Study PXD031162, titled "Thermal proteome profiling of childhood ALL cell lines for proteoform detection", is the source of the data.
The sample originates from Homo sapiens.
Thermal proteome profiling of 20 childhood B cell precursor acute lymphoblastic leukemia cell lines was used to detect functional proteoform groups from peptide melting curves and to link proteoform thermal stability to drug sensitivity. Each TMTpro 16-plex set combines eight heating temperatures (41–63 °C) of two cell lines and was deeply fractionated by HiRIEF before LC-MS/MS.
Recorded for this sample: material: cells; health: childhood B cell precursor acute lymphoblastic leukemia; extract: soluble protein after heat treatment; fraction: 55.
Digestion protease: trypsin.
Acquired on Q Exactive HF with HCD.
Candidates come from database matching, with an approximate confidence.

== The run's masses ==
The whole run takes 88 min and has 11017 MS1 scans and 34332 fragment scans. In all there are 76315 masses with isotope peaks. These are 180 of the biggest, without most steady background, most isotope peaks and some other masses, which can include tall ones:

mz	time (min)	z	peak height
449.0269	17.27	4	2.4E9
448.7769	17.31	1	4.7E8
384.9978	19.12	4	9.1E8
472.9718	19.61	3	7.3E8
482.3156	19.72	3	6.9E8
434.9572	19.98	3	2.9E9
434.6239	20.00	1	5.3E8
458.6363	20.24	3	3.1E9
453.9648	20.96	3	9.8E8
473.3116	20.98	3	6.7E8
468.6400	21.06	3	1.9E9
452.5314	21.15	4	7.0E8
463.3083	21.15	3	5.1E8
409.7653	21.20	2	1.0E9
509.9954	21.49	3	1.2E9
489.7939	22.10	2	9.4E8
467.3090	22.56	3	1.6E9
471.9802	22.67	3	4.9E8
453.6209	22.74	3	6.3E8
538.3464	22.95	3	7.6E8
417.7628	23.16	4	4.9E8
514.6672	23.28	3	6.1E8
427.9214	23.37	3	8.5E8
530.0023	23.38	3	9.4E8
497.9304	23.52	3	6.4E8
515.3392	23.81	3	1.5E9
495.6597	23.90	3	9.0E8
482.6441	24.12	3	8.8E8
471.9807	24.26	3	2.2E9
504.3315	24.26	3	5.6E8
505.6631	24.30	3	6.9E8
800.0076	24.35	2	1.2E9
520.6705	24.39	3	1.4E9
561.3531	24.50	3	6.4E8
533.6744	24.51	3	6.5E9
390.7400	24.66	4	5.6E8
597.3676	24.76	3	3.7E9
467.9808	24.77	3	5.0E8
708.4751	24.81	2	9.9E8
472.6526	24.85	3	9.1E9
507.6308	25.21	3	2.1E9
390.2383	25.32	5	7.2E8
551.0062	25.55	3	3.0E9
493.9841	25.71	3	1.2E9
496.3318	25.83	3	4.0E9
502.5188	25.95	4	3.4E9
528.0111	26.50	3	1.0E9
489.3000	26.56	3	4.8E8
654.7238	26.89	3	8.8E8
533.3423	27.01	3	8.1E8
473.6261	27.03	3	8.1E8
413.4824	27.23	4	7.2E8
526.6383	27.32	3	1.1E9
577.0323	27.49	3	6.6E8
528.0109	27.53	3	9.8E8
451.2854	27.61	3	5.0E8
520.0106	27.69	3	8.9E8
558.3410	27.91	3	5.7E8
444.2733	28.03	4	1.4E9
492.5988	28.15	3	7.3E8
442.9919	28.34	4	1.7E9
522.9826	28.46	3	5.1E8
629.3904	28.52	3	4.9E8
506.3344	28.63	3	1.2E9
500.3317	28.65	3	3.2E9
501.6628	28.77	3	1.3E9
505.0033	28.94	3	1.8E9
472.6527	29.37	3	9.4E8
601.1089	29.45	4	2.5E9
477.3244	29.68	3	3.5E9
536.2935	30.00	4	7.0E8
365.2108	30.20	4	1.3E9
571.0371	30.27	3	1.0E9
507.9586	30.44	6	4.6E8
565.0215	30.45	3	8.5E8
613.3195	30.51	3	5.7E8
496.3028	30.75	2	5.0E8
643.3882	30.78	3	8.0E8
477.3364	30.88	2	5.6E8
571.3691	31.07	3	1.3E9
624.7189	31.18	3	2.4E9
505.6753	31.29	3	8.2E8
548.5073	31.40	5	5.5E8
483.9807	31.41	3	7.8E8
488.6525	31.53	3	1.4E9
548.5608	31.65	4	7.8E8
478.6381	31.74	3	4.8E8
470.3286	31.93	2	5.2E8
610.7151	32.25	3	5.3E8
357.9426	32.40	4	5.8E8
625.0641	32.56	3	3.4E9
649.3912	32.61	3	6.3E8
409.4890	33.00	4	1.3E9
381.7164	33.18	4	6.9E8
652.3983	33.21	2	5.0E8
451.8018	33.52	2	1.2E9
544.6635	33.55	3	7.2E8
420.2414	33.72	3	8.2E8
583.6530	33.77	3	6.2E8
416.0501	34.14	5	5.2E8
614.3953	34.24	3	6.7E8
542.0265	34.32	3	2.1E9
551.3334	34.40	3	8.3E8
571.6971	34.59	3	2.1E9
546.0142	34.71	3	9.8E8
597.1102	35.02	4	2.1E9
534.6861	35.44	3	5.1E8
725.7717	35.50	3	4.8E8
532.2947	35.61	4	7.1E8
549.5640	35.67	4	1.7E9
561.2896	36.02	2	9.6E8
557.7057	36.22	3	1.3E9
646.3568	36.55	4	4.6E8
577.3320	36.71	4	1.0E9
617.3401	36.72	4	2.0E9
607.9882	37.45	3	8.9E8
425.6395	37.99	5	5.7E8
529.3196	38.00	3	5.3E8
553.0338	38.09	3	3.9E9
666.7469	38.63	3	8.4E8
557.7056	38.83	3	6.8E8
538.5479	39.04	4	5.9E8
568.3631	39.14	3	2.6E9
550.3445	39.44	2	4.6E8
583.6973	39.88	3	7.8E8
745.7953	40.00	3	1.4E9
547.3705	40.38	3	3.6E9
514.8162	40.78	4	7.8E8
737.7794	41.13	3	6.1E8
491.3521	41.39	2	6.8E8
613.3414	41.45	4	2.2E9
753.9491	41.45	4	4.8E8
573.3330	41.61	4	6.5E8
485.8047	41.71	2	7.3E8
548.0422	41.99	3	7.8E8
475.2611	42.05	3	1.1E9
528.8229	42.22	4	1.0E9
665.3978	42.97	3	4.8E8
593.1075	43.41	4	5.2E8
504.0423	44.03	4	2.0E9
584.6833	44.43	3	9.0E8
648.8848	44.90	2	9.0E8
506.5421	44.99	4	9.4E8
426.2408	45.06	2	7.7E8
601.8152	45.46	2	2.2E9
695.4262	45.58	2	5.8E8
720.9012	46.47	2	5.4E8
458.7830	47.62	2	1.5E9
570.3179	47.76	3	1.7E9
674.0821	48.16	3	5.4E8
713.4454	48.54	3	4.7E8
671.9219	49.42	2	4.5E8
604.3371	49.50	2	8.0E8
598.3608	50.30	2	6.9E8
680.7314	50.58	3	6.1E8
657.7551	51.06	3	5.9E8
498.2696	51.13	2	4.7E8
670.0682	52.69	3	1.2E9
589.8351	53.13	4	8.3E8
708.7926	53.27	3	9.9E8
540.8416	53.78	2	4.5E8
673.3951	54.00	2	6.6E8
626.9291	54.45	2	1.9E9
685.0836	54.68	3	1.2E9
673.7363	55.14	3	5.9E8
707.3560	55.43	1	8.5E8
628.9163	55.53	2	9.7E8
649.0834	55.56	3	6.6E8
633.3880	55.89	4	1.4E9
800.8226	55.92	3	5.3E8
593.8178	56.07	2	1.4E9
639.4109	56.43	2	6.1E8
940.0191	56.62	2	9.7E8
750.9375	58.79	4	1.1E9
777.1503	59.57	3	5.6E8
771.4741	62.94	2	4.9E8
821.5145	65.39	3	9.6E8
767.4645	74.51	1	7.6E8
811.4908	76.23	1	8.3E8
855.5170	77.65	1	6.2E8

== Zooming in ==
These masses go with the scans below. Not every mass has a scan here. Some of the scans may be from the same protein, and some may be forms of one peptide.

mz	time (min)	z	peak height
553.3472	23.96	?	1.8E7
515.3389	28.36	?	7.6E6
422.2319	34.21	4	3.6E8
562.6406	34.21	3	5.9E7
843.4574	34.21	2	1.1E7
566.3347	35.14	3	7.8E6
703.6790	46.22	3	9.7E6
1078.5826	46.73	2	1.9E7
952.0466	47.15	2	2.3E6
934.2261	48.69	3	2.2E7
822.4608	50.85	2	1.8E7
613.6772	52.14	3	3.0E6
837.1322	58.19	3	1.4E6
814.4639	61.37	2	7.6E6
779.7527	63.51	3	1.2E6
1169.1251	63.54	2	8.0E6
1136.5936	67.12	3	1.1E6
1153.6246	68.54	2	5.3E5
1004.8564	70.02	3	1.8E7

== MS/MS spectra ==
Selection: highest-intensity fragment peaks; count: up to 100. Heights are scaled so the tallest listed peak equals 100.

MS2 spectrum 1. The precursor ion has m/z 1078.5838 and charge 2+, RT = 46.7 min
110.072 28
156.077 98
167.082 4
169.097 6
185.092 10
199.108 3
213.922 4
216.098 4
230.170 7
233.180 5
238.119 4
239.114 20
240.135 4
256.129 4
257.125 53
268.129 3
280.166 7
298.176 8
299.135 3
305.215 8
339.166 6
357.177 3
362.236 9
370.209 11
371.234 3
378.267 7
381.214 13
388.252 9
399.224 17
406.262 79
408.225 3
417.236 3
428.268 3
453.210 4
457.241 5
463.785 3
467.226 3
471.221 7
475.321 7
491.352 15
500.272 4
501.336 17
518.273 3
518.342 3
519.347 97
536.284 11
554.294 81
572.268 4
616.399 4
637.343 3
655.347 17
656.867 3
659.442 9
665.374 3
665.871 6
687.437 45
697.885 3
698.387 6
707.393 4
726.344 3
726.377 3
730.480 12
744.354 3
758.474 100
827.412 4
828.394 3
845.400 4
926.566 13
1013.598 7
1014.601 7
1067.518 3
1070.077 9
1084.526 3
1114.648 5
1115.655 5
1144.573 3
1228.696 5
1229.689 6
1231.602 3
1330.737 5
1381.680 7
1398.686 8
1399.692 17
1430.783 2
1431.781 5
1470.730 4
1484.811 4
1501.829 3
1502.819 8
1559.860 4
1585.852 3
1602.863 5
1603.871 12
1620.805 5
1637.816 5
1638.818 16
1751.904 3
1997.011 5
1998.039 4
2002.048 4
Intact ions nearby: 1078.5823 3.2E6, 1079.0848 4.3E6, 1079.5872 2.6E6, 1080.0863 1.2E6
Assigned peaks:
156.077	y1 +H
257.125	y2 +T
370.209	y3 +L
457.241	y4 +S
554.294	y5 +P
655.347	y6 +T
726.377	y7 +A
1398.686	y14
1637.816	y17 +PAA
406.262	b1 +(+304.21)-T
519.347	b2 +L
616.399	b3 +P
687.437	b4 +A
758.474	b5 +A
926.566	b7 +PA
1013.598	b8 +S
1114.648	b9 +T
1228.696	b10 +N
1430.783	b12 +TT
1501.829	b13 +A
1602.863	b14 +T
239.114	y2-18
536.284	y5-18
501.336	b2-18
1585.852	b14-17
378.267	a1
491.352	a2
659.442	a4
730.480	a5
1070.077	precursor-17^2
167.082	int PS-18
169.097	int PA
185.092	int PS
199.108	int TP
216.098	int TN
238.119	int PAS-18
240.135	int PAA
256.129	int PAS
280.166	int PSL-18
298.176	int PSL
357.177	int PAST
399.224	int TPSL
408.225	int PAAPA
471.221	int PASTN
572.268	int PASTNT
110.072	imm(H)
305.215	tag ion
1014.601	b8 13C
1115.655	b9 13C
1229.689	b10 13C
Sequence: (+304.21)-TLPAAPASTNTTATPSLTH
Est. probability: 99%
Protein: Phosphatase and actin regulator 4 (PHACTR4, Q8IZ21)

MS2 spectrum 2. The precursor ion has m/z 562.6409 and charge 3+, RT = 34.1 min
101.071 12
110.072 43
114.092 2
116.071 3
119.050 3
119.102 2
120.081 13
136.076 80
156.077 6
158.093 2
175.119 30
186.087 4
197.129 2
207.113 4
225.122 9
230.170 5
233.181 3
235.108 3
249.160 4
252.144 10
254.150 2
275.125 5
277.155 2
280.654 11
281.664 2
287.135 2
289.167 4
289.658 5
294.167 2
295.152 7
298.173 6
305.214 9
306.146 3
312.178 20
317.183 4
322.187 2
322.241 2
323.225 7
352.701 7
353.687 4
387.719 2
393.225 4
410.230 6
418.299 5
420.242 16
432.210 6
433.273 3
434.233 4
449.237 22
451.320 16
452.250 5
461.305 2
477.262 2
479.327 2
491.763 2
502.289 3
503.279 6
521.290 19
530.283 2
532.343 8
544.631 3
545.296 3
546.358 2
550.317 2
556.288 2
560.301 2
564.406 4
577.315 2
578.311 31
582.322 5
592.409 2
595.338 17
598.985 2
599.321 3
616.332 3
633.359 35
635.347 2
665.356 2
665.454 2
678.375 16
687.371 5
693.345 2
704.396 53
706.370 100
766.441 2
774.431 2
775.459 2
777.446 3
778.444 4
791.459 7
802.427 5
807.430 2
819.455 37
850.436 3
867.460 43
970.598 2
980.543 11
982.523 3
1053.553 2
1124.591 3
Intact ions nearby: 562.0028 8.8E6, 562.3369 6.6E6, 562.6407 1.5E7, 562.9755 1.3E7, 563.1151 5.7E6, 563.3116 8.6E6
Assigned peaks:
175.119	y1 +R
312.178	y2 +H
449.237	y3 +H
225.122	y3^2
281.664	y4^2 +L
633.359	y5 +A
317.183	y5^2
704.396	y6 +A
352.701	y6^2
867.460	y7 +Y
434.233	y7^2
980.543	y8 +L
420.242	b1 +(+304.21)-D
521.290	b2 +T
578.311	b3 +G
706.370	b4 +Q
819.455	b5 +L
982.523	b6 +Y
1053.553	b7 +A
1124.591	b8 +A
158.093	y1-17
294.167	y2-18
295.152	y2-17
432.210	y3-17
545.296	y4-17
616.332	y5-17
687.371	y6-17
850.436	y7-17
503.279	b2-18
560.301	b3-18
802.427	b5-17
550.317	a3
678.375	a4
791.459	a5
186.087	int GQ
207.113	int YA-28
235.108	int YA
249.160	int LY-28
275.125	int HH
277.155	int LY
287.135	int TGQ
306.146	int YAA
322.187	int ALH
393.225	int AALH
101.071	imm(Q)
110.072	imm(H)
136.076	imm(Y)
305.214	tag ion
Sequence: (+304.21)-DTGQLYAALHHR
Est. probability: 99%
Protein: Ran-binding protein 3 (RANBP3, Q9H6Z4)

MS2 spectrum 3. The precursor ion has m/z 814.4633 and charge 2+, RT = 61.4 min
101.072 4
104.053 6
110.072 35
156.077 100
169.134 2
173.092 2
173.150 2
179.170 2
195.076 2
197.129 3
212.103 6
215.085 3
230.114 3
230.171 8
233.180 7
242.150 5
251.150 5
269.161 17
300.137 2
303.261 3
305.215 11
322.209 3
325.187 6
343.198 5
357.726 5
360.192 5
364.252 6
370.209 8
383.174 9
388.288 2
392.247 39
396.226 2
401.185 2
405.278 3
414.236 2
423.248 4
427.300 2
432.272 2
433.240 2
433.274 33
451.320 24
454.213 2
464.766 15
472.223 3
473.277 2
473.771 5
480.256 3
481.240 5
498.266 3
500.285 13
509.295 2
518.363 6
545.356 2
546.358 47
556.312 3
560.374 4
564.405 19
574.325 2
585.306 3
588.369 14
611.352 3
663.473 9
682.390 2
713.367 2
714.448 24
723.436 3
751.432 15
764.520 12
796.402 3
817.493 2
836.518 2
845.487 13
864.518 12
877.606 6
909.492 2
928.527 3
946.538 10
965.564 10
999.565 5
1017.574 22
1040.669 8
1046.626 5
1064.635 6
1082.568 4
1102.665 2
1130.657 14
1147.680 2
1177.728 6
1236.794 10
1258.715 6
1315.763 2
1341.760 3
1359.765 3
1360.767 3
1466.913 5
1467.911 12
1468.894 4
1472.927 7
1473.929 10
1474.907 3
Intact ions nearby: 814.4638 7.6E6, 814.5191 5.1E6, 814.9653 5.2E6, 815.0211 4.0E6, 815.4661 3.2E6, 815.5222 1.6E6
Assigned peaks:
156.077	y1 +H
269.161	y2 +L
370.209	y3 +T
498.266	y4 +Q
611.352	y5 +L
682.390	y6 +A
1082.568	y10
433.274	b1 +(+304.21)-Q
546.358	b2 +L
714.448	b4 +PA
845.487	b5 +M
946.538	b6 +T
1017.574	b7 +A
1130.657	b8 +L
1258.715	b9 +Q
1359.765	b10 +T
251.150	y2-18
480.256	y4-18
481.240	y4-17
928.527	b6-18
999.565	b7-18
1341.760	b10-18
405.278	a1
518.363	a2
817.493	a5
1102.665	a8
173.092	int TA
212.103	int QT-18
230.114	int QT
242.150	int LQ
300.137	int PAM
325.187	int LQT-18
343.198	int LQT
401.185	int PAMT
414.236	int TALQ
472.223	int PAMTA
585.306	int PAMTAL
101.072	imm(Q)
104.053	imm(M)
110.072	imm(H)
305.215	tag ion
1360.767	b10 13C
Sequence: (+304.21)-QLPAMTALQTLH
Est. probability: 99%
Protein: Protein flightless-1 homolog (FLII, Q13045)

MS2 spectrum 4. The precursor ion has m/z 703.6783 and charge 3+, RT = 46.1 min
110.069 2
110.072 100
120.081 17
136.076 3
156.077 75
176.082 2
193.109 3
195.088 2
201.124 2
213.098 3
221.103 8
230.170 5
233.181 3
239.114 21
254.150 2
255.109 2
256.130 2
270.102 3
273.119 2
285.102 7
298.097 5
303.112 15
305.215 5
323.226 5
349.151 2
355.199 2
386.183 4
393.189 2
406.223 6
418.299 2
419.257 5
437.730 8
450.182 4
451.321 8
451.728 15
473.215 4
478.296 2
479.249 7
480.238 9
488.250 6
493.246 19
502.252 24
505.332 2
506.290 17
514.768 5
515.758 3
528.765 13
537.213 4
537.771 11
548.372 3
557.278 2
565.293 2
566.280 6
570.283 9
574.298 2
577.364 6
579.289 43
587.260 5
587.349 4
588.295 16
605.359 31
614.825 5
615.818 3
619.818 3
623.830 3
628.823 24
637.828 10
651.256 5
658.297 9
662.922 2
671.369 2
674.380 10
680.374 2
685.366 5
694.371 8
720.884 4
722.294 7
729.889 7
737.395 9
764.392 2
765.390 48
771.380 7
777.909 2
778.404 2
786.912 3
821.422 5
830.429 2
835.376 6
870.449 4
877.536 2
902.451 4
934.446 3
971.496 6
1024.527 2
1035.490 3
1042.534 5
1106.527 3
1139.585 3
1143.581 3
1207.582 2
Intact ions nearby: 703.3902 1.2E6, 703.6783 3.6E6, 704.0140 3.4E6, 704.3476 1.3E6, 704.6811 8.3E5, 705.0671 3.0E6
Assigned peaks:
156.077	y1 +H
303.112	y2 +M(+15.99)
450.182	y3 +F
537.213	y4 +S
651.256	y5 +N
722.294	y6 +A
835.376	y7 +I
934.446	y8 +V
1035.490	y9 +T
1106.527	y10 +A
1207.582	y11 +T
419.257	b1 +(+304.21)-N
506.290	b2 +S
605.359	b3 +V
765.390	b4 +C(+57.02)
902.451	b5 +H
451.728	b5^2
502.252	b6^2 +T
537.771	b7^2 +A
588.295	b8^2 +T
637.828	b9^2 +V
694.371	b10^2 +I
729.889	b11^2 +A
786.912	b12^2 +N
830.429	b13^2 +S
239.114	y2-64
285.102	y2-18
386.183	y3-64
473.215	y4-64
587.260	y5-64
658.297	y6-64
771.380	y7-64
870.449	y8-64
971.496	y9-64
1042.534	y10-64
1143.581	y11-64
587.349	b3-18
493.246	b6-18^2
528.765	b7-18^2
579.289	b8-18^2
628.823	b9-18^2
685.366	b10-18^2
720.884	b11-18^2
777.909	b12-18^2
778.404	b12-17^2
821.422	b13-18^2
478.296	a2
577.364	a3
737.395	a4
201.124	int TV
255.109	int ANS-18
270.102	int C(+57.02)H-28
273.119	int ANS
298.097	int C(+57.02)H
349.151	int NSF
110.072	imm(H)
120.081	imm(F)
305.215	tag ion
Sequence: (+304.21)-NSVC(+57.02)HTATVIANSFM(+15.99)H
Est. probability: 99%
Protein: 26S proteasome non-ATPase regulatory subunit 1 (PSMD1, Q99460)

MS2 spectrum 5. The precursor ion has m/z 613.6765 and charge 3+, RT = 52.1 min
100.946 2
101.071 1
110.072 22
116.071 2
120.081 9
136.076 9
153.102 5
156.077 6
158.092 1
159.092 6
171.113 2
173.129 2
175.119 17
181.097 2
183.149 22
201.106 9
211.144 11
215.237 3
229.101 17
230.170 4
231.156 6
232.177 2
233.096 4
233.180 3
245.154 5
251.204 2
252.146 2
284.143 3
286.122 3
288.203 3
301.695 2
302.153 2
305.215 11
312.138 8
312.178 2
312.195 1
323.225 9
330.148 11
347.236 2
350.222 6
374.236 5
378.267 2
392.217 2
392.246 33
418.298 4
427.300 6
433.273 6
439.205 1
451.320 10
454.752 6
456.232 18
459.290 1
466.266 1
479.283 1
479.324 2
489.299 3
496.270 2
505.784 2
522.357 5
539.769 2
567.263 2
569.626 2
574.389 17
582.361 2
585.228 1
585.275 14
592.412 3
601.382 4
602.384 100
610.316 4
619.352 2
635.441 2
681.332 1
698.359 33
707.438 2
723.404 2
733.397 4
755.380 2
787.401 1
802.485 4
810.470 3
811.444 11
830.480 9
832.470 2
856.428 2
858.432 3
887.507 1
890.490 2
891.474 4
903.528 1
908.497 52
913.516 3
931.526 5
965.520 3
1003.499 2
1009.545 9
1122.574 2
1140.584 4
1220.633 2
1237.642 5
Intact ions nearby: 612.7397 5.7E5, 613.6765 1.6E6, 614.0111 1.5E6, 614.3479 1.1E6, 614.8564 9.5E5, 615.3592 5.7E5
Assigned peaks:
175.119	y1 +R
312.178	y2 +H
456.232	y4 +GS
585.275	y5 +E
698.359	y6 +L
811.444	y7 +I
908.497	y8 +P
454.752	y8^2
1009.545	y9 +T
1140.584	y10 +M
1237.642	y11 +P
392.246	b1 +(+304.21)-S
489.299	b2 +P
602.384	b3 +L
830.480	b5 +PM
931.526	b6 +T
158.092	y1-17
439.205	y4-17
567.263	y5-18
681.332	y6-17
890.490	y8-18
891.474	y8-17
496.270	y9-18^2
1122.574	y10-18
610.316	y11-18^2
913.516	b6-18
574.389	a3
802.485	a5
903.528	a6
183.149	int PL-28
201.106	int PM-28
211.144	int PL
229.101	int PM
233.096	int MT
312.138	int PMT-18
312.195	int TPI
330.148	int PMT
110.072	imm(H)
305.215	tag ion
Sequence: (+304.21)-SPLPMTPILEGSHR
Est. probability: 99%
Protein: Phosphatase and actin regulator 4 (PHACTR4, Q8IZ21)

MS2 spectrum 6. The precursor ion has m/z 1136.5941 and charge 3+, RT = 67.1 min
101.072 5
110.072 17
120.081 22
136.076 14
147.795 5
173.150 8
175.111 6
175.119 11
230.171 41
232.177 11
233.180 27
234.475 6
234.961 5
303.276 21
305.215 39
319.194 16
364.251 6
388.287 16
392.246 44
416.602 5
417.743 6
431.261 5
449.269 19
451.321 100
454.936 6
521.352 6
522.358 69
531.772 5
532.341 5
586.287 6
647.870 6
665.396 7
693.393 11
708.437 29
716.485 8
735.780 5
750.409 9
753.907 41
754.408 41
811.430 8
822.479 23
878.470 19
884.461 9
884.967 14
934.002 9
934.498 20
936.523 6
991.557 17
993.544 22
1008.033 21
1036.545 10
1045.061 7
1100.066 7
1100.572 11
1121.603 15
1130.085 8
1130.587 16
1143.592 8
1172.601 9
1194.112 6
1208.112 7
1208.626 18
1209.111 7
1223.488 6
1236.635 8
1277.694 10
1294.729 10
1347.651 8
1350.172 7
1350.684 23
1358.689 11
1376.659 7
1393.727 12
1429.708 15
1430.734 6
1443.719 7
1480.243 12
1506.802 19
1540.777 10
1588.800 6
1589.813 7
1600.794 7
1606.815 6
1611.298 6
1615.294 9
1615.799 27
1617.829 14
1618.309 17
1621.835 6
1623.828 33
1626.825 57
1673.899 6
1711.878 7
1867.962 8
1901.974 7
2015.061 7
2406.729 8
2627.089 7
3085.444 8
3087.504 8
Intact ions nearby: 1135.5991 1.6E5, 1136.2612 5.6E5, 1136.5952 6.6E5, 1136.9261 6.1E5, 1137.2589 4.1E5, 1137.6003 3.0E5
Assigned peaks:
451.321	y1 +K(+304.21)
522.358	y2 +A
708.437	y3 +W
822.479	y4 +N
936.523	y5 +N
993.544	y6 +G
1121.603	y8 +GA
1208.626	y9 +S
1393.727	y11 +GQ
1540.777	y12 +F
1901.974	y15 +N(+0.98)FV
1209.111	y19^2
1480.243	y24^2
392.246	b1 +(+304.21)-S
449.269	b2 +G
693.393	b4 +PF
750.409	b5 +G
878.470	b6 +Q
991.557	b7 +I
1294.729	b9 +FR
647.870	b9^2
1506.802	b11 +PD
753.907	b11^2
1621.835	b12 +N(+0.98)
811.430	b12^2
884.967	b13^2 +F
1867.962	b14 +V
934.498	b14^2
2015.061	b15 +F
1008.033	b15^2
1036.545	b16^2 +G
1100.572	b17^2 +Q
1172.601	b19^2 +SG
1208.112	b20^2 +A
1236.635	b21^2 +G
1350.684	b23^2 +NN
1443.719	b24^2 +W
431.261	b2-18
1277.694	b9-17
364.251	a1
665.396	a4
1130.587	precursor-18^3
101.072	imm(Q)
120.081	imm(F)
305.215	tag ion
754.408	b11^2 13C
Sequence: (+304.21)-SGPFGQIFRPDN(+0.98)FVFGQSGAGNNWAK(+304.21)
Est. probability: 90%
Protein: Tubulin beta-4B chain (TUBB4B, P68371) (or a close relative)

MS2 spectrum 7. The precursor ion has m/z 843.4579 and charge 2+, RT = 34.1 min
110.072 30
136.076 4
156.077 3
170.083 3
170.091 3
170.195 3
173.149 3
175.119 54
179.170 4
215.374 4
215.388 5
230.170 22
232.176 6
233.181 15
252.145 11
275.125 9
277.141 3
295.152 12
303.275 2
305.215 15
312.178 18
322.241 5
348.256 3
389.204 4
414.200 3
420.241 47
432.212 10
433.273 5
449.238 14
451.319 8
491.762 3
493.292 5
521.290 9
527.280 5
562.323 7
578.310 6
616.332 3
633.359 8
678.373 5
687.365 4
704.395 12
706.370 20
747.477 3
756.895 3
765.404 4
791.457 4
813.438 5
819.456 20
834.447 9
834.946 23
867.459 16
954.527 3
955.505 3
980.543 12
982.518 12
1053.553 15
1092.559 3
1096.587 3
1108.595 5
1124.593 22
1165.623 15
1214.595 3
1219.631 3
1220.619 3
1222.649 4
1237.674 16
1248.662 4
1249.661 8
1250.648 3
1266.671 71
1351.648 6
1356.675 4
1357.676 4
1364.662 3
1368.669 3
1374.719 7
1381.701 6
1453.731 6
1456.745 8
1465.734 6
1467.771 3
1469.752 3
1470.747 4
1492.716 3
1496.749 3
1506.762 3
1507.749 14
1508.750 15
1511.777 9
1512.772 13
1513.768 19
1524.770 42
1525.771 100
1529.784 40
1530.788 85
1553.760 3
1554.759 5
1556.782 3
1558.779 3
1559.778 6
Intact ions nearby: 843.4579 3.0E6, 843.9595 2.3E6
The same neutral mass as scan 2, at another charge and at about the same time. Recurring here: scan 2's b8, y1, y2, y3, y5, y6, y7 and y8.
Assigned peaks:
175.119	y1 +R
312.178	y2 +H
449.238	y3 +H
562.323	y4 +L
633.359	y5 +A
704.395	y6 +A
867.459	y7 +Y
980.543	y8 +L
1108.595	y9 +Q
1165.623	y10 +G
1266.671	y11 +T
420.241	b1 +(+304.21)-D
521.290	b2 +T
578.310	b3 +G
706.370	b4 +Q
819.456	b5 +L
982.518	b6 +Y
1053.553	b7 +A
1124.593	b8 +A
1237.674	b9 +L
295.152	y2-17
432.212	y3-17
616.332	y5-17
687.365	y6-17
1248.662	y11-18
493.292	a2
678.373	a4
791.457	a5
954.527	a6
834.447	precursor-18^2
834.946	precursor-17^2
275.125	int HH
110.072	imm(H)
136.076	imm(Y)
305.215	tag ion
Sequence: (+304.21)-DTGQLYAALHHR
Est. probability: 99%
Protein: Ran-binding protein 3 (RANBP3, Q9H6Z4)

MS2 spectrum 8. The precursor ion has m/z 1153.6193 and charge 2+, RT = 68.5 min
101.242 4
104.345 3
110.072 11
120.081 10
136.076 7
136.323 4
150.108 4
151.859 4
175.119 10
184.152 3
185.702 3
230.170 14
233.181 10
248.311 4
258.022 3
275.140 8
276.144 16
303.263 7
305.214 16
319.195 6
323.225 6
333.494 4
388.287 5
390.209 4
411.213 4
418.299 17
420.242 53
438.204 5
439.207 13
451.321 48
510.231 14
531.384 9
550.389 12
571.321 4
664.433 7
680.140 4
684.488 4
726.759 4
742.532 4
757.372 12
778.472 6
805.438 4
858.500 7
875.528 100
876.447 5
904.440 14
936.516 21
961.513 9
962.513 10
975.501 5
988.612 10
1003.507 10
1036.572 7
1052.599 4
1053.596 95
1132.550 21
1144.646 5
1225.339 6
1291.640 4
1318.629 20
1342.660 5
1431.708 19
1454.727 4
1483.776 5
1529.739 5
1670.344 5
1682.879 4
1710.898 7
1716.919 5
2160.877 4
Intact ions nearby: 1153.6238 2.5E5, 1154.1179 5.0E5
Assigned peaks:
451.321	y1 +K(+304.21)
550.389	y2 +V
664.433	y3 +N
778.472	y4 +N
875.528	y5 +P
988.612	y6 +I
420.242	b1 +(+304.21)-N(+0.98)
757.372	b4 +SSY
904.440	b5 +F
1003.507	b6 +V
1132.550	b7 +E
1318.629	b8 +W
1431.708	b9 +I
858.500	y5-17
876.447	a5
120.081	imm(F)
136.076	imm(Y)
305.214	tag ion
Sequence: (+304.21)-N(+0.98)SSYFVEWIPNNVK(+304.21)
Est. probability: 99%
Protein: Tubulin beta-4B chain (TUBB4B, P68371) (or a close relative)

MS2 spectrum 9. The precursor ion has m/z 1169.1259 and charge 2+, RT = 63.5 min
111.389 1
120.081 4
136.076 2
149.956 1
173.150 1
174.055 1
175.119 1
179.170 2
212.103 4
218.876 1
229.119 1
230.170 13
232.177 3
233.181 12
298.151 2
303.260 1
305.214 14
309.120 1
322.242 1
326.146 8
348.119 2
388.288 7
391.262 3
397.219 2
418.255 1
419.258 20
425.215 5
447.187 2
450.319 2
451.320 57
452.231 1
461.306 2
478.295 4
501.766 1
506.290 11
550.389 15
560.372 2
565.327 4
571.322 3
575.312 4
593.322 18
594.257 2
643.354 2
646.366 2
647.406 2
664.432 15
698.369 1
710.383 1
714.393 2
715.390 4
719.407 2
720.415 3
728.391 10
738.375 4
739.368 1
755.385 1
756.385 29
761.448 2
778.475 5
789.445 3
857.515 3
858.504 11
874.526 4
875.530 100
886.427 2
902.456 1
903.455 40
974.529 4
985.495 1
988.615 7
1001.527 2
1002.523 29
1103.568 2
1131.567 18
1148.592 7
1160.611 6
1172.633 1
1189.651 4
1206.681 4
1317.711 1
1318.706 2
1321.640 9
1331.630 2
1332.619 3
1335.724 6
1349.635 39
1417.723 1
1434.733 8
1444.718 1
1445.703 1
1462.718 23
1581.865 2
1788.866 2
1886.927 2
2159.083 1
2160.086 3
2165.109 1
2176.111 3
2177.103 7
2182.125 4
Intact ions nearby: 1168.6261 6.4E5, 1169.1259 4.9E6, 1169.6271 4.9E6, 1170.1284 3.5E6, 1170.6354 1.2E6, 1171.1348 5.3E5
Compared with scan 8, this peptide measures about 31.01 Da heavier. The peaks in common include scan 8's y1, y2, y3, y4, y5 and y6. Moved by the same mass: scan 8's b8 to 1349.635, b9 to 1462.718.
Assigned peaks:
451.320	y1 +K(+304.21)
550.389	y2 +V
664.432	y3 +N
778.475	y4 +N
875.530	y5 +P
988.615	y6 +I
1206.681	y7 +W(+31.99)
1335.724	y8 +E
1581.865	y10 +FV
419.258	b1 +(+304.21)-N
506.290	b2 +S
593.322	b3 +S
756.385	b4 +Y
903.455	b5 +F
1002.523	b6 +V
1131.567	b7 +E
1349.635	b8 +W(+31.99)
1462.718	b9 +I
1886.927	b13
647.406	y3-17
761.448	y4-17
858.504	y5-17
1189.651	y7-17
1317.711	y8-18
1318.706	y8-17
575.312	b3-18
738.375	b4-18
886.427	b5-17
985.495	b6-17
1331.630	b8-18
1332.619	b8-17
1444.718	b9-18
1445.703	b9-17
391.262	a1
478.295	a2
565.327	a3
728.391	a4
974.529	a6
1103.568	a7
1321.640	a8
1434.733	a9
1160.611	precursor-17^2
212.103	int PN
229.119	int VE
326.146	int PNN
348.119	int EW(+31.99)
425.215	int PNNV
447.187	int VEW(+31.99)
594.257	int FVEW(+31.99)
120.081	imm(F)
136.076	imm(Y)
305.214	tag ion
Sequence: (+304.21)-NSSYFVEW(+31.99)IPNNVK(+304.21)
Est. probability: 90%
Protein: Tubulin beta-4B chain (TUBB4B, P68371) (or a close relative)

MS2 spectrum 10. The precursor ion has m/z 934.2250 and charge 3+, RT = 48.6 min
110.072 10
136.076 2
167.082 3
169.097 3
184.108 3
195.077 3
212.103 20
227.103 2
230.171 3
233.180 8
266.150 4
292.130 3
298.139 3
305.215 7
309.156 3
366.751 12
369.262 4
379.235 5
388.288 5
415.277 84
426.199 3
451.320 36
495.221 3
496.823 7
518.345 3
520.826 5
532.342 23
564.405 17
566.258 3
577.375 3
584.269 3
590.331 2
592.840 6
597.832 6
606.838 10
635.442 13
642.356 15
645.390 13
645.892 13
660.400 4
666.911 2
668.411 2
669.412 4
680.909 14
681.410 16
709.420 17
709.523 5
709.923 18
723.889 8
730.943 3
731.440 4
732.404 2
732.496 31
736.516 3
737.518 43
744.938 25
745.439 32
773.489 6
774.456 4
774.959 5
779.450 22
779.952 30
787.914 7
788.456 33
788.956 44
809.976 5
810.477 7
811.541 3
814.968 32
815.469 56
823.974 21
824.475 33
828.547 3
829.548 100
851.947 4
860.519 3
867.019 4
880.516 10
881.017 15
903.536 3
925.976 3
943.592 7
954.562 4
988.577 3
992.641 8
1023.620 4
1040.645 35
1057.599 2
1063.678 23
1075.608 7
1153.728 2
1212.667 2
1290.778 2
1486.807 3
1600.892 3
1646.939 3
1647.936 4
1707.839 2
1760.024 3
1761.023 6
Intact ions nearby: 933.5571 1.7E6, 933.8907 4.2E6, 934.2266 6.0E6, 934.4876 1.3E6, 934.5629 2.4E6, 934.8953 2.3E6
Assigned peaks:
451.320	y1 +K(+304.21)
564.405	y2 +L
635.442	y3 +A
732.496	y4 +P
366.751	y4^2
829.548	y5 +P
415.277	y5^2
943.592	y6 +N
1040.645	y7 +P
520.826	y7^2
1153.728	y8 +L
737.518	b1 +(+304.21)-K(+304.21)
369.262	b1^2
992.641	b4 +PSA
496.823	b4^2
1063.678	b5 +A
532.342	b5^2
645.390	b7^2 +PE
680.909	b8^2 +A
709.420	b9^2 +G
744.938	b10^2 +A
788.456	b11^2 +S
1646.939	b12 +A
823.974	b12^2
1760.024	b13 +L
880.516	b13^2
1023.620	y7-17
779.450	b11-18^2
814.968	b12-18^2
709.523	a1
169.097	int AP
184.108	int PN-28
212.103	int PN
227.103	int PE
266.150	int PPA
298.139	int APE
309.156	int PNP
379.235	int PPAL
426.199	int PEAGA
590.331	int PNPPAL
305.215	tag ion
645.892	b7^2 13C
681.410	b8^2 13C
709.923	b9^2 13C
745.439	b10^2 13C
779.952	b11-18^2 13C
788.956	b11^2 13C
815.469	b12-18^2 13C
824.475	b12^2 13C
881.017	b13^2 13C
1647.936	b12 13C
1761.023	b13 13C
Sequence: (+304.21)-K(+304.21)PSAAPEAGASALPNPPALK(+304.21) via the M+1 peak
Est. probability: 99%
Protein: Homeobox protein cut-like 1 (CUX1, P39880)

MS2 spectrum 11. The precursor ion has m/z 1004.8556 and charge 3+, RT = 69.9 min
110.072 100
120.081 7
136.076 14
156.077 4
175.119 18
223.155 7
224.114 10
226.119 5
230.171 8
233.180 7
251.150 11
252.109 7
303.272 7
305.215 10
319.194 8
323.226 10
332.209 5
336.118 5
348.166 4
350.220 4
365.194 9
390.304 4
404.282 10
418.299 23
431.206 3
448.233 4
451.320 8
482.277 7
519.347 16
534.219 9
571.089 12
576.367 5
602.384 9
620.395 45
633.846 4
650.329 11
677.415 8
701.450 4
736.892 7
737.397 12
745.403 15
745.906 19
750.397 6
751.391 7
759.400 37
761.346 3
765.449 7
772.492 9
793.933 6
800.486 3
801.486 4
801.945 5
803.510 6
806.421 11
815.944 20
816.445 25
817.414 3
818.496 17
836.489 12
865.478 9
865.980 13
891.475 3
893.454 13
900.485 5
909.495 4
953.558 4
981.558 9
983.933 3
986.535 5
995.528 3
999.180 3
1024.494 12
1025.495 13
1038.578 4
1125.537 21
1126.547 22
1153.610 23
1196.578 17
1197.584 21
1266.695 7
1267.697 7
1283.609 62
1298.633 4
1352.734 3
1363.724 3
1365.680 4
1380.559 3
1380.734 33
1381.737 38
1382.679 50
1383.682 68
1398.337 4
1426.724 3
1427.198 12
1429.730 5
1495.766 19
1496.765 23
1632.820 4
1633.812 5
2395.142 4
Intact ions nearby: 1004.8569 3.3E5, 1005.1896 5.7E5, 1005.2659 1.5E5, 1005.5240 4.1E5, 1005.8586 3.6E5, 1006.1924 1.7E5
Assigned peaks:
175.119	y1 +R
448.233	y3 +C(+57.02)L
650.329	y5 +TT
806.421	y7 +GV
893.454	y8 +S
1024.494	y9 +M
1125.537	y10 +T
1196.578	y11 +A
1283.609	y12 +S
1382.679	y13 +V
1495.766	y14 +L
1632.820	y15 +H
418.299	b1 +(+304.21)-L
519.347	b2 +T
620.395	b3 +T
818.496	b5 +PT
981.558	b6 +Y
1038.578	b7 +G
1153.610	b8 +D
1266.695	b9 +L
1380.734	b10 +N
759.400	b11^2 +H
815.944	b12^2 +L
865.478	b13^2 +V
431.206	y3-17
602.384	b3-18
800.486	b5-18
750.397	b11-18^2
900.485	b14-17^2
390.304	a1
953.558	a6
1352.734	a10
999.180	precursor-17^3
223.155	int HL-28
224.114	int NH-28
251.150	int HL
252.109	int NH
336.118	int YGD
350.220	int HLV
365.194	int LNH
534.219	int PTYGD
110.072	imm(H)
136.076	imm(Y)
305.215	tag ion
816.445	b12^2 13C
865.980	b13^2 13C
1025.495	y9 13C
1126.547	y10 13C
1197.584	y11 13C
1267.697	b9 13C
1381.737	b10 13C
1383.682	y13 13C
1496.765	y14 13C
1633.812	y15 13C
Sequence: (+304.21)-LTTPTYGDLNHLVSATMSGVTTC(+57.02)LR
Est. probability: 99%
Protein: Tubulin beta-4B chain (TUBB4B, P68371) (or a close relative)

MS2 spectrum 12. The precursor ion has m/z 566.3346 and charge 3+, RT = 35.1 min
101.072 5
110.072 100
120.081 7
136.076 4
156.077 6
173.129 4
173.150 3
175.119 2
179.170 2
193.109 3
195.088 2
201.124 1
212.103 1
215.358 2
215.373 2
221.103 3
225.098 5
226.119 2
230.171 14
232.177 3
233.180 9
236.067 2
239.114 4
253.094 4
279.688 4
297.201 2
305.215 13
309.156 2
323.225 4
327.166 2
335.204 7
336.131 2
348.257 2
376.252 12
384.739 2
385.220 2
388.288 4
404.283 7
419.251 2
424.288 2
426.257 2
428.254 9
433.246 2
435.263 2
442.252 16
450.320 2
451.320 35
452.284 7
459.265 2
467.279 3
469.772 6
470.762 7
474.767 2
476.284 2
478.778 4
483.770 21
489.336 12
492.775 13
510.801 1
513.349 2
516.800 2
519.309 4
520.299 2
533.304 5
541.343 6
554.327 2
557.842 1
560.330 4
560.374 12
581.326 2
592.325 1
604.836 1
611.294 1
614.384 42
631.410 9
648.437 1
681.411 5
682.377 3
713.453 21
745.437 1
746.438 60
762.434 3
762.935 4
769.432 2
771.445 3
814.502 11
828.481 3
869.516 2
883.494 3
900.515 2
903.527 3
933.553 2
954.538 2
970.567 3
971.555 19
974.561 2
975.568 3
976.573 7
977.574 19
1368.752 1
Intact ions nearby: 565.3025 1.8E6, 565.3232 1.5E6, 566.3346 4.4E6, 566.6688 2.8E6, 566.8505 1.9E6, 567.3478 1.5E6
Assigned peaks:
451.320	y1 +K(+304.21)
614.384	y2 +Y
713.453	y3 +V
814.502	y4 +T
476.284	y5^2 +H
604.836	y8^2 +AAD
376.252	b1 +(+304.21)-A
489.336	b2 +L
560.374	b3 +A
631.410	b4 +A
746.438	b5 +D
883.494	b6 +H
442.252	b6^2
492.775	b7^2 +T
933.553	y5-18
467.279	y5-18^2
433.246	b6-18^2
483.770	b7-18^2
533.304	b8-18^2
348.257	a1
560.330	precursor-18^3
173.129	int TV-28
201.124	int TV
221.103	int HT-18
225.098	int DH-28
239.114	int HT
253.094	int DH
110.072	imm(H)
136.076	imm(Y)
305.215	tag ion
Sequence: (+304.21)-ALAADHTVYK(+304.21)
Est. probability: 99%
Protein: Quinone oxidoreductase (CRYZ, Q08257)

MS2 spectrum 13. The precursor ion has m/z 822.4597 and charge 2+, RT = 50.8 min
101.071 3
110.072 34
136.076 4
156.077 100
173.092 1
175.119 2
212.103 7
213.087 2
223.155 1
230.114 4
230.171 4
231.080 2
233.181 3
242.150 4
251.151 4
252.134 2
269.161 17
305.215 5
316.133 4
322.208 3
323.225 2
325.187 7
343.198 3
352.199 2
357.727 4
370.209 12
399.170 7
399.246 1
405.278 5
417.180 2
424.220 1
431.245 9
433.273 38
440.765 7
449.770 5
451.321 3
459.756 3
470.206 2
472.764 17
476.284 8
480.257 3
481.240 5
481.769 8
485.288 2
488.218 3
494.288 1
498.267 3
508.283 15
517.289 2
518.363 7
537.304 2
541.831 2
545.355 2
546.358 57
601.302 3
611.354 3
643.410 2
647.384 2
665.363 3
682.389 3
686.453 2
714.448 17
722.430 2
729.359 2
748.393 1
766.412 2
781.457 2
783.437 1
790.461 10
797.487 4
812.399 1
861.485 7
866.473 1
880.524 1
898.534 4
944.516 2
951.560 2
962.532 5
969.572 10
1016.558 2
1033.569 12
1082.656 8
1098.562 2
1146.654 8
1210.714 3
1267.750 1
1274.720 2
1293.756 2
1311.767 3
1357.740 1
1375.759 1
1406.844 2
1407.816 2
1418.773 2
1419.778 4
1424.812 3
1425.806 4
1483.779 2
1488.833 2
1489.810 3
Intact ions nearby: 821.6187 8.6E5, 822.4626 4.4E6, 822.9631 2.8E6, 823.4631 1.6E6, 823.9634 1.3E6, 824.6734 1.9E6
Compared with scan 3, this peptide measures about 15.99 Da heavier. Shared peaks include that scan's b2, b4, y1, y2, y3, y4, y5 and y6. Moved by the same mass: that scan's b5 to 861.485, b6 to 962.532, b7 to 1033.569, b8 to 1146.654, b9 to 1274.720.
Assigned peaks:
156.077	y1 +H
269.161	y2 +L
370.209	y3 +T
498.267	y4 +Q
611.354	y5 +L
682.389	y6 +A
783.437	y7 +T
1098.562	y10 +PAM(+15.99)
433.273	b1 +(+304.21)-Q
546.358	b2 +L
643.410	b3 +P
714.448	b4 +A
861.485	b5 +M(+15.99)
962.532	b6 +T
1033.569	b7 +A
1146.654	b8 +L
1274.720	b9 +Q
1375.759	b10 +T
1488.833	b11 +L
251.151	y2-18
352.199	y3-18
480.257	y4-18
481.240	y4-17
665.363	y6-17
766.412	y7-17
866.473	y8-64
797.487	b5-64
898.534	b6-64
944.516	b6-18
969.572	b7-64
1082.656	b8-64
1210.714	b9-64
1311.767	b10-64
1357.740	b10-18
405.278	a1
518.363	a2
686.453	a4
790.461	precursor-64^2
173.092	int TA
212.103	int QT-18
230.114	int QT
242.150	int LQ
316.133	int PAM(+15.99)
325.187	int LQT-18
343.198	int LQT
417.180	int PAM(+15.99)T
488.218	int PAM(+15.99)TA
601.302	int PAM(+15.99)TAL
101.071	imm(Q)
110.072	imm(H)
305.215	tag ion
Sequence: (+304.21)-QLPAM(+15.99)TALQTLH
Est. probability: 99%
Protein: Protein flightless-1 homolog (FLII, Q13045)

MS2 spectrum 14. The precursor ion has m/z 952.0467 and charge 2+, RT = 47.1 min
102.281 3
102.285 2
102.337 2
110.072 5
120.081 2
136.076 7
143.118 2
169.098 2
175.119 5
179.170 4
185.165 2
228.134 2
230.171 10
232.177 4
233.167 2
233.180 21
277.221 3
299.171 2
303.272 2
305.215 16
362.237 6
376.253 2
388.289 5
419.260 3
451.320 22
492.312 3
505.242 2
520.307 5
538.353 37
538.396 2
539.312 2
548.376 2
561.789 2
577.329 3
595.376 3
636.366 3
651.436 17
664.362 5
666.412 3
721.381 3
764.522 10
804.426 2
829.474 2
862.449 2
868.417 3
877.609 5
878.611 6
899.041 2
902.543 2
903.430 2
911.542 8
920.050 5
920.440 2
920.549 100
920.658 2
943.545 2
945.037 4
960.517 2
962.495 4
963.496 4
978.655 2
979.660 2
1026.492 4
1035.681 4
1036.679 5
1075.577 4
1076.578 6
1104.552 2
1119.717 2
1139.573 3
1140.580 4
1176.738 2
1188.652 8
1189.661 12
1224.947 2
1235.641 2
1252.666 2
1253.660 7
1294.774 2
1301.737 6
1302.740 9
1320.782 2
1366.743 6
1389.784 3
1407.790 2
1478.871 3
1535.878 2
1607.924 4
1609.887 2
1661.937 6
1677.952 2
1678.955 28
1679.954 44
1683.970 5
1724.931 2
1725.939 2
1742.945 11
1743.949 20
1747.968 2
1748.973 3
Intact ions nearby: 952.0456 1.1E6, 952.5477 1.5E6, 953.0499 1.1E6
Assigned peaks:
451.320	y1 +K(+304.21)
538.353	y2 +S
651.436	y3 +I
764.522	y4 +L
877.609	y5 +L
978.655	y6 +T
1035.681	y7 +G
362.237	b1 +(+304.21)-G
419.260	b2 +G
520.307	b3 +T
577.329	b4 +G
664.362	b5 +S
721.381	b6 +G
868.417	b7 +M(+15.99)
1026.492	b9 +GT
1139.573	b10 +L
1252.666	b11 +L
962.495	b9-64
1075.577	b10-64
1188.652	b11-64
1301.737	b12-64
492.312	a3
636.366	a5
920.050	precursor-64^2
943.545	precursor-17^2
305.215	tag ion
963.496	b9-64 13C
979.660	y6 13C
1036.679	y7 13C
1302.740	b12-64 13C
Sequence: (+304.21)-GGTGSGM(+15.99)GTLLISK(+304.21)
Est. probability: 50%
Alternatives: (+304.21)-GGTGSGM(+15.99)GTLLLSK(+304.21), 50%
The I/L forms fit the peaks equally well.
Protein: Tubulin beta-4B chain (TUBB4B, P68371) (or a close relative)

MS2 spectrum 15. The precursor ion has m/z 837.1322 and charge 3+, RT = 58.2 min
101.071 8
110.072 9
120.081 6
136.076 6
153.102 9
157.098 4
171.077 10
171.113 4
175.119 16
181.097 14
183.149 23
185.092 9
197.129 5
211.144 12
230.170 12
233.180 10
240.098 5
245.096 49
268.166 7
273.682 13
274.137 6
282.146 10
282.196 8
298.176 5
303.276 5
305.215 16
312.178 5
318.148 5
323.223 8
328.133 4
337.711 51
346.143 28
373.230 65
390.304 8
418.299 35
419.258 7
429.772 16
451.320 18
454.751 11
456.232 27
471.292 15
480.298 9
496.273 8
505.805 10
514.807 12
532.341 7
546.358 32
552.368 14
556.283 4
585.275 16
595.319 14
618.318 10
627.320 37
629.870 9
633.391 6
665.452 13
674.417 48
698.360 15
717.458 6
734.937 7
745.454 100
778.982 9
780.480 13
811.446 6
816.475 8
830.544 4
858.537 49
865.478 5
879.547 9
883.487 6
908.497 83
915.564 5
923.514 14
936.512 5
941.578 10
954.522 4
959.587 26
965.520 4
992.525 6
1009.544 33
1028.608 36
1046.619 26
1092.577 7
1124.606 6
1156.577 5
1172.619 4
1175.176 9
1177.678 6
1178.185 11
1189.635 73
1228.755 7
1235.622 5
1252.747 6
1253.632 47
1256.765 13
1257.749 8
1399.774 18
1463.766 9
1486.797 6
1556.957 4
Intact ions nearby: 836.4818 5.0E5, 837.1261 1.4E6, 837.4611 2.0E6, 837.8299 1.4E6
Compared with scan 5, this peptide measures about 670.37 Da heavier. Shared peaks include scan 5's y2, y4, y5, y6, y7, y8, y8^2 and y9.
Assigned peaks:
175.119	y1 +R
312.178	y2 +H
456.232	y4 +GS
585.275	y5 +E
698.360	y6 +L
811.446	y7 +I
908.497	y8 +P
454.751	y8^2
1009.544	y9 +T
1156.577	y10 +M(+15.99)
1253.632	y11 +P
627.320	y11^2
1463.766	y13 +PL
418.299	b1 +(+304.21)-I
546.358	b2 +Q
674.417	b3 +Q
745.454	b4 +A
858.537	b5 +L
959.587	b6 +T
1046.619	b7 +S
1256.765	b9 +PL
992.525	y9-17
496.273	y9-18^2
1092.577	y10-64
1189.635	y11-64
1235.622	y11-18
595.319	y11-64^2
618.318	y11-18^2
1399.774	y13-64
1486.797	y14-64
941.578	b6-18
1028.608	b7-18
390.304	a1
717.458	a4
830.544	a5
1228.755	a9
157.098	int SP-28
183.149	int PL-28
185.092	int SP
211.144	int PL
245.096	int PM(+15.99)
298.176	int SPL
328.133	int PM(+15.99)T-18
346.143	int PM(+15.99)T
556.283	int PLPM(+15.99)T
101.071	imm(Q)
110.072	imm(H)
305.215	tag ion
Sequence: (+304.21)-IQQALTSPLPM(+15.99)TPILEGSHR
Est. probability: 99%
Protein: Phosphatase and actin regulator 4 (PHACTR4, Q8IZ21)

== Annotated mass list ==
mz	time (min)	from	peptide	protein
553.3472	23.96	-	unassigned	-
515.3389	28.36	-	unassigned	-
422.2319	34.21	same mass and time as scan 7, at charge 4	(+304.21)-DTGQLYAALHHR	RANBP3
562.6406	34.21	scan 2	(+304.21)-DTGQLYAALHHR	RANBP3
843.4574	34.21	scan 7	(+304.21)-DTGQLYAALHHR	RANBP3
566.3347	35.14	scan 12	(+304.21)-ALAADHTVYK(+304.21)	CRYZ
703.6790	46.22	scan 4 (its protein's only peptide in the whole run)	(+304.21)-NSVC(+57.02)HTATVIANSFM(+15.99)H	PSMD1 (rests on one peptide)
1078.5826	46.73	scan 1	(+304.21)-TLPAAPASTNTTATPSLTH	PHACTR4
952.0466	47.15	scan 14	(+304.21)-GGTGSGM(+15.99)GTLLISK(+304.21) (I or L uncertain)	TUBB4B (or a close relative)
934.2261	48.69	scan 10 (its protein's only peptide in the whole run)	(+304.21)-K(+304.21)PSAAPEAGASALPNPPALK(+304.21) via the M+1 peak	CUX1 (rests on one peptide)
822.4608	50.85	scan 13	(+304.21)-QLPAM(+15.99)TALQTLH	FLII
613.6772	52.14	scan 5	(+304.21)-SPLPMTPILEGSHR	PHACTR4
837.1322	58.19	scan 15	(+304.21)-IQQALTSPLPM(+15.99)TPILEGSHR	PHACTR4
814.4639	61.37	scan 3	(+304.21)-QLPAMTALQTLH	FLII
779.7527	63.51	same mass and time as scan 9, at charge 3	(+304.21)-NSSYFVEW(+31.99)IPNNVK(+304.21)	TUBB4B (or a close relative)
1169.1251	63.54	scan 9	(+304.21)-NSSYFVEW(+31.99)IPNNVK(+304.21)	TUBB4B (or a close relative)
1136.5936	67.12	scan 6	(+304.21)-SGPFGQIFRPDN(+0.98)FVFGQSGAGNNWAK(+304.21)	TUBB4B (or a close relative)
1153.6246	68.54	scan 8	(+304.21)-N(+0.98)SSYFVEWIPNNVK(+304.21)	TUBB4B (or a close relative)
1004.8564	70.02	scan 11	(+304.21)-LTTPTYGDLNHLVSATMSGVTTC(+57.02)LR	TUBB4B (or a close relative)

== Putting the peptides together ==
- Scans 1, 5 and 15: 3 peptides of Phosphatase and actin regulator 4 (PHACTR4, Q8IZ21). These scans cover residues 233-251 and 421-440 of its 702 residues.
- Scans 6, 8, 9, 11 and 14: 4 peptides of Tubulin beta-4B chain (TUBB4B, P68371). These scans cover residues 78-103, 141-154, 217-241 and 337-350 of its 445 residues. Each could also come from a close relative.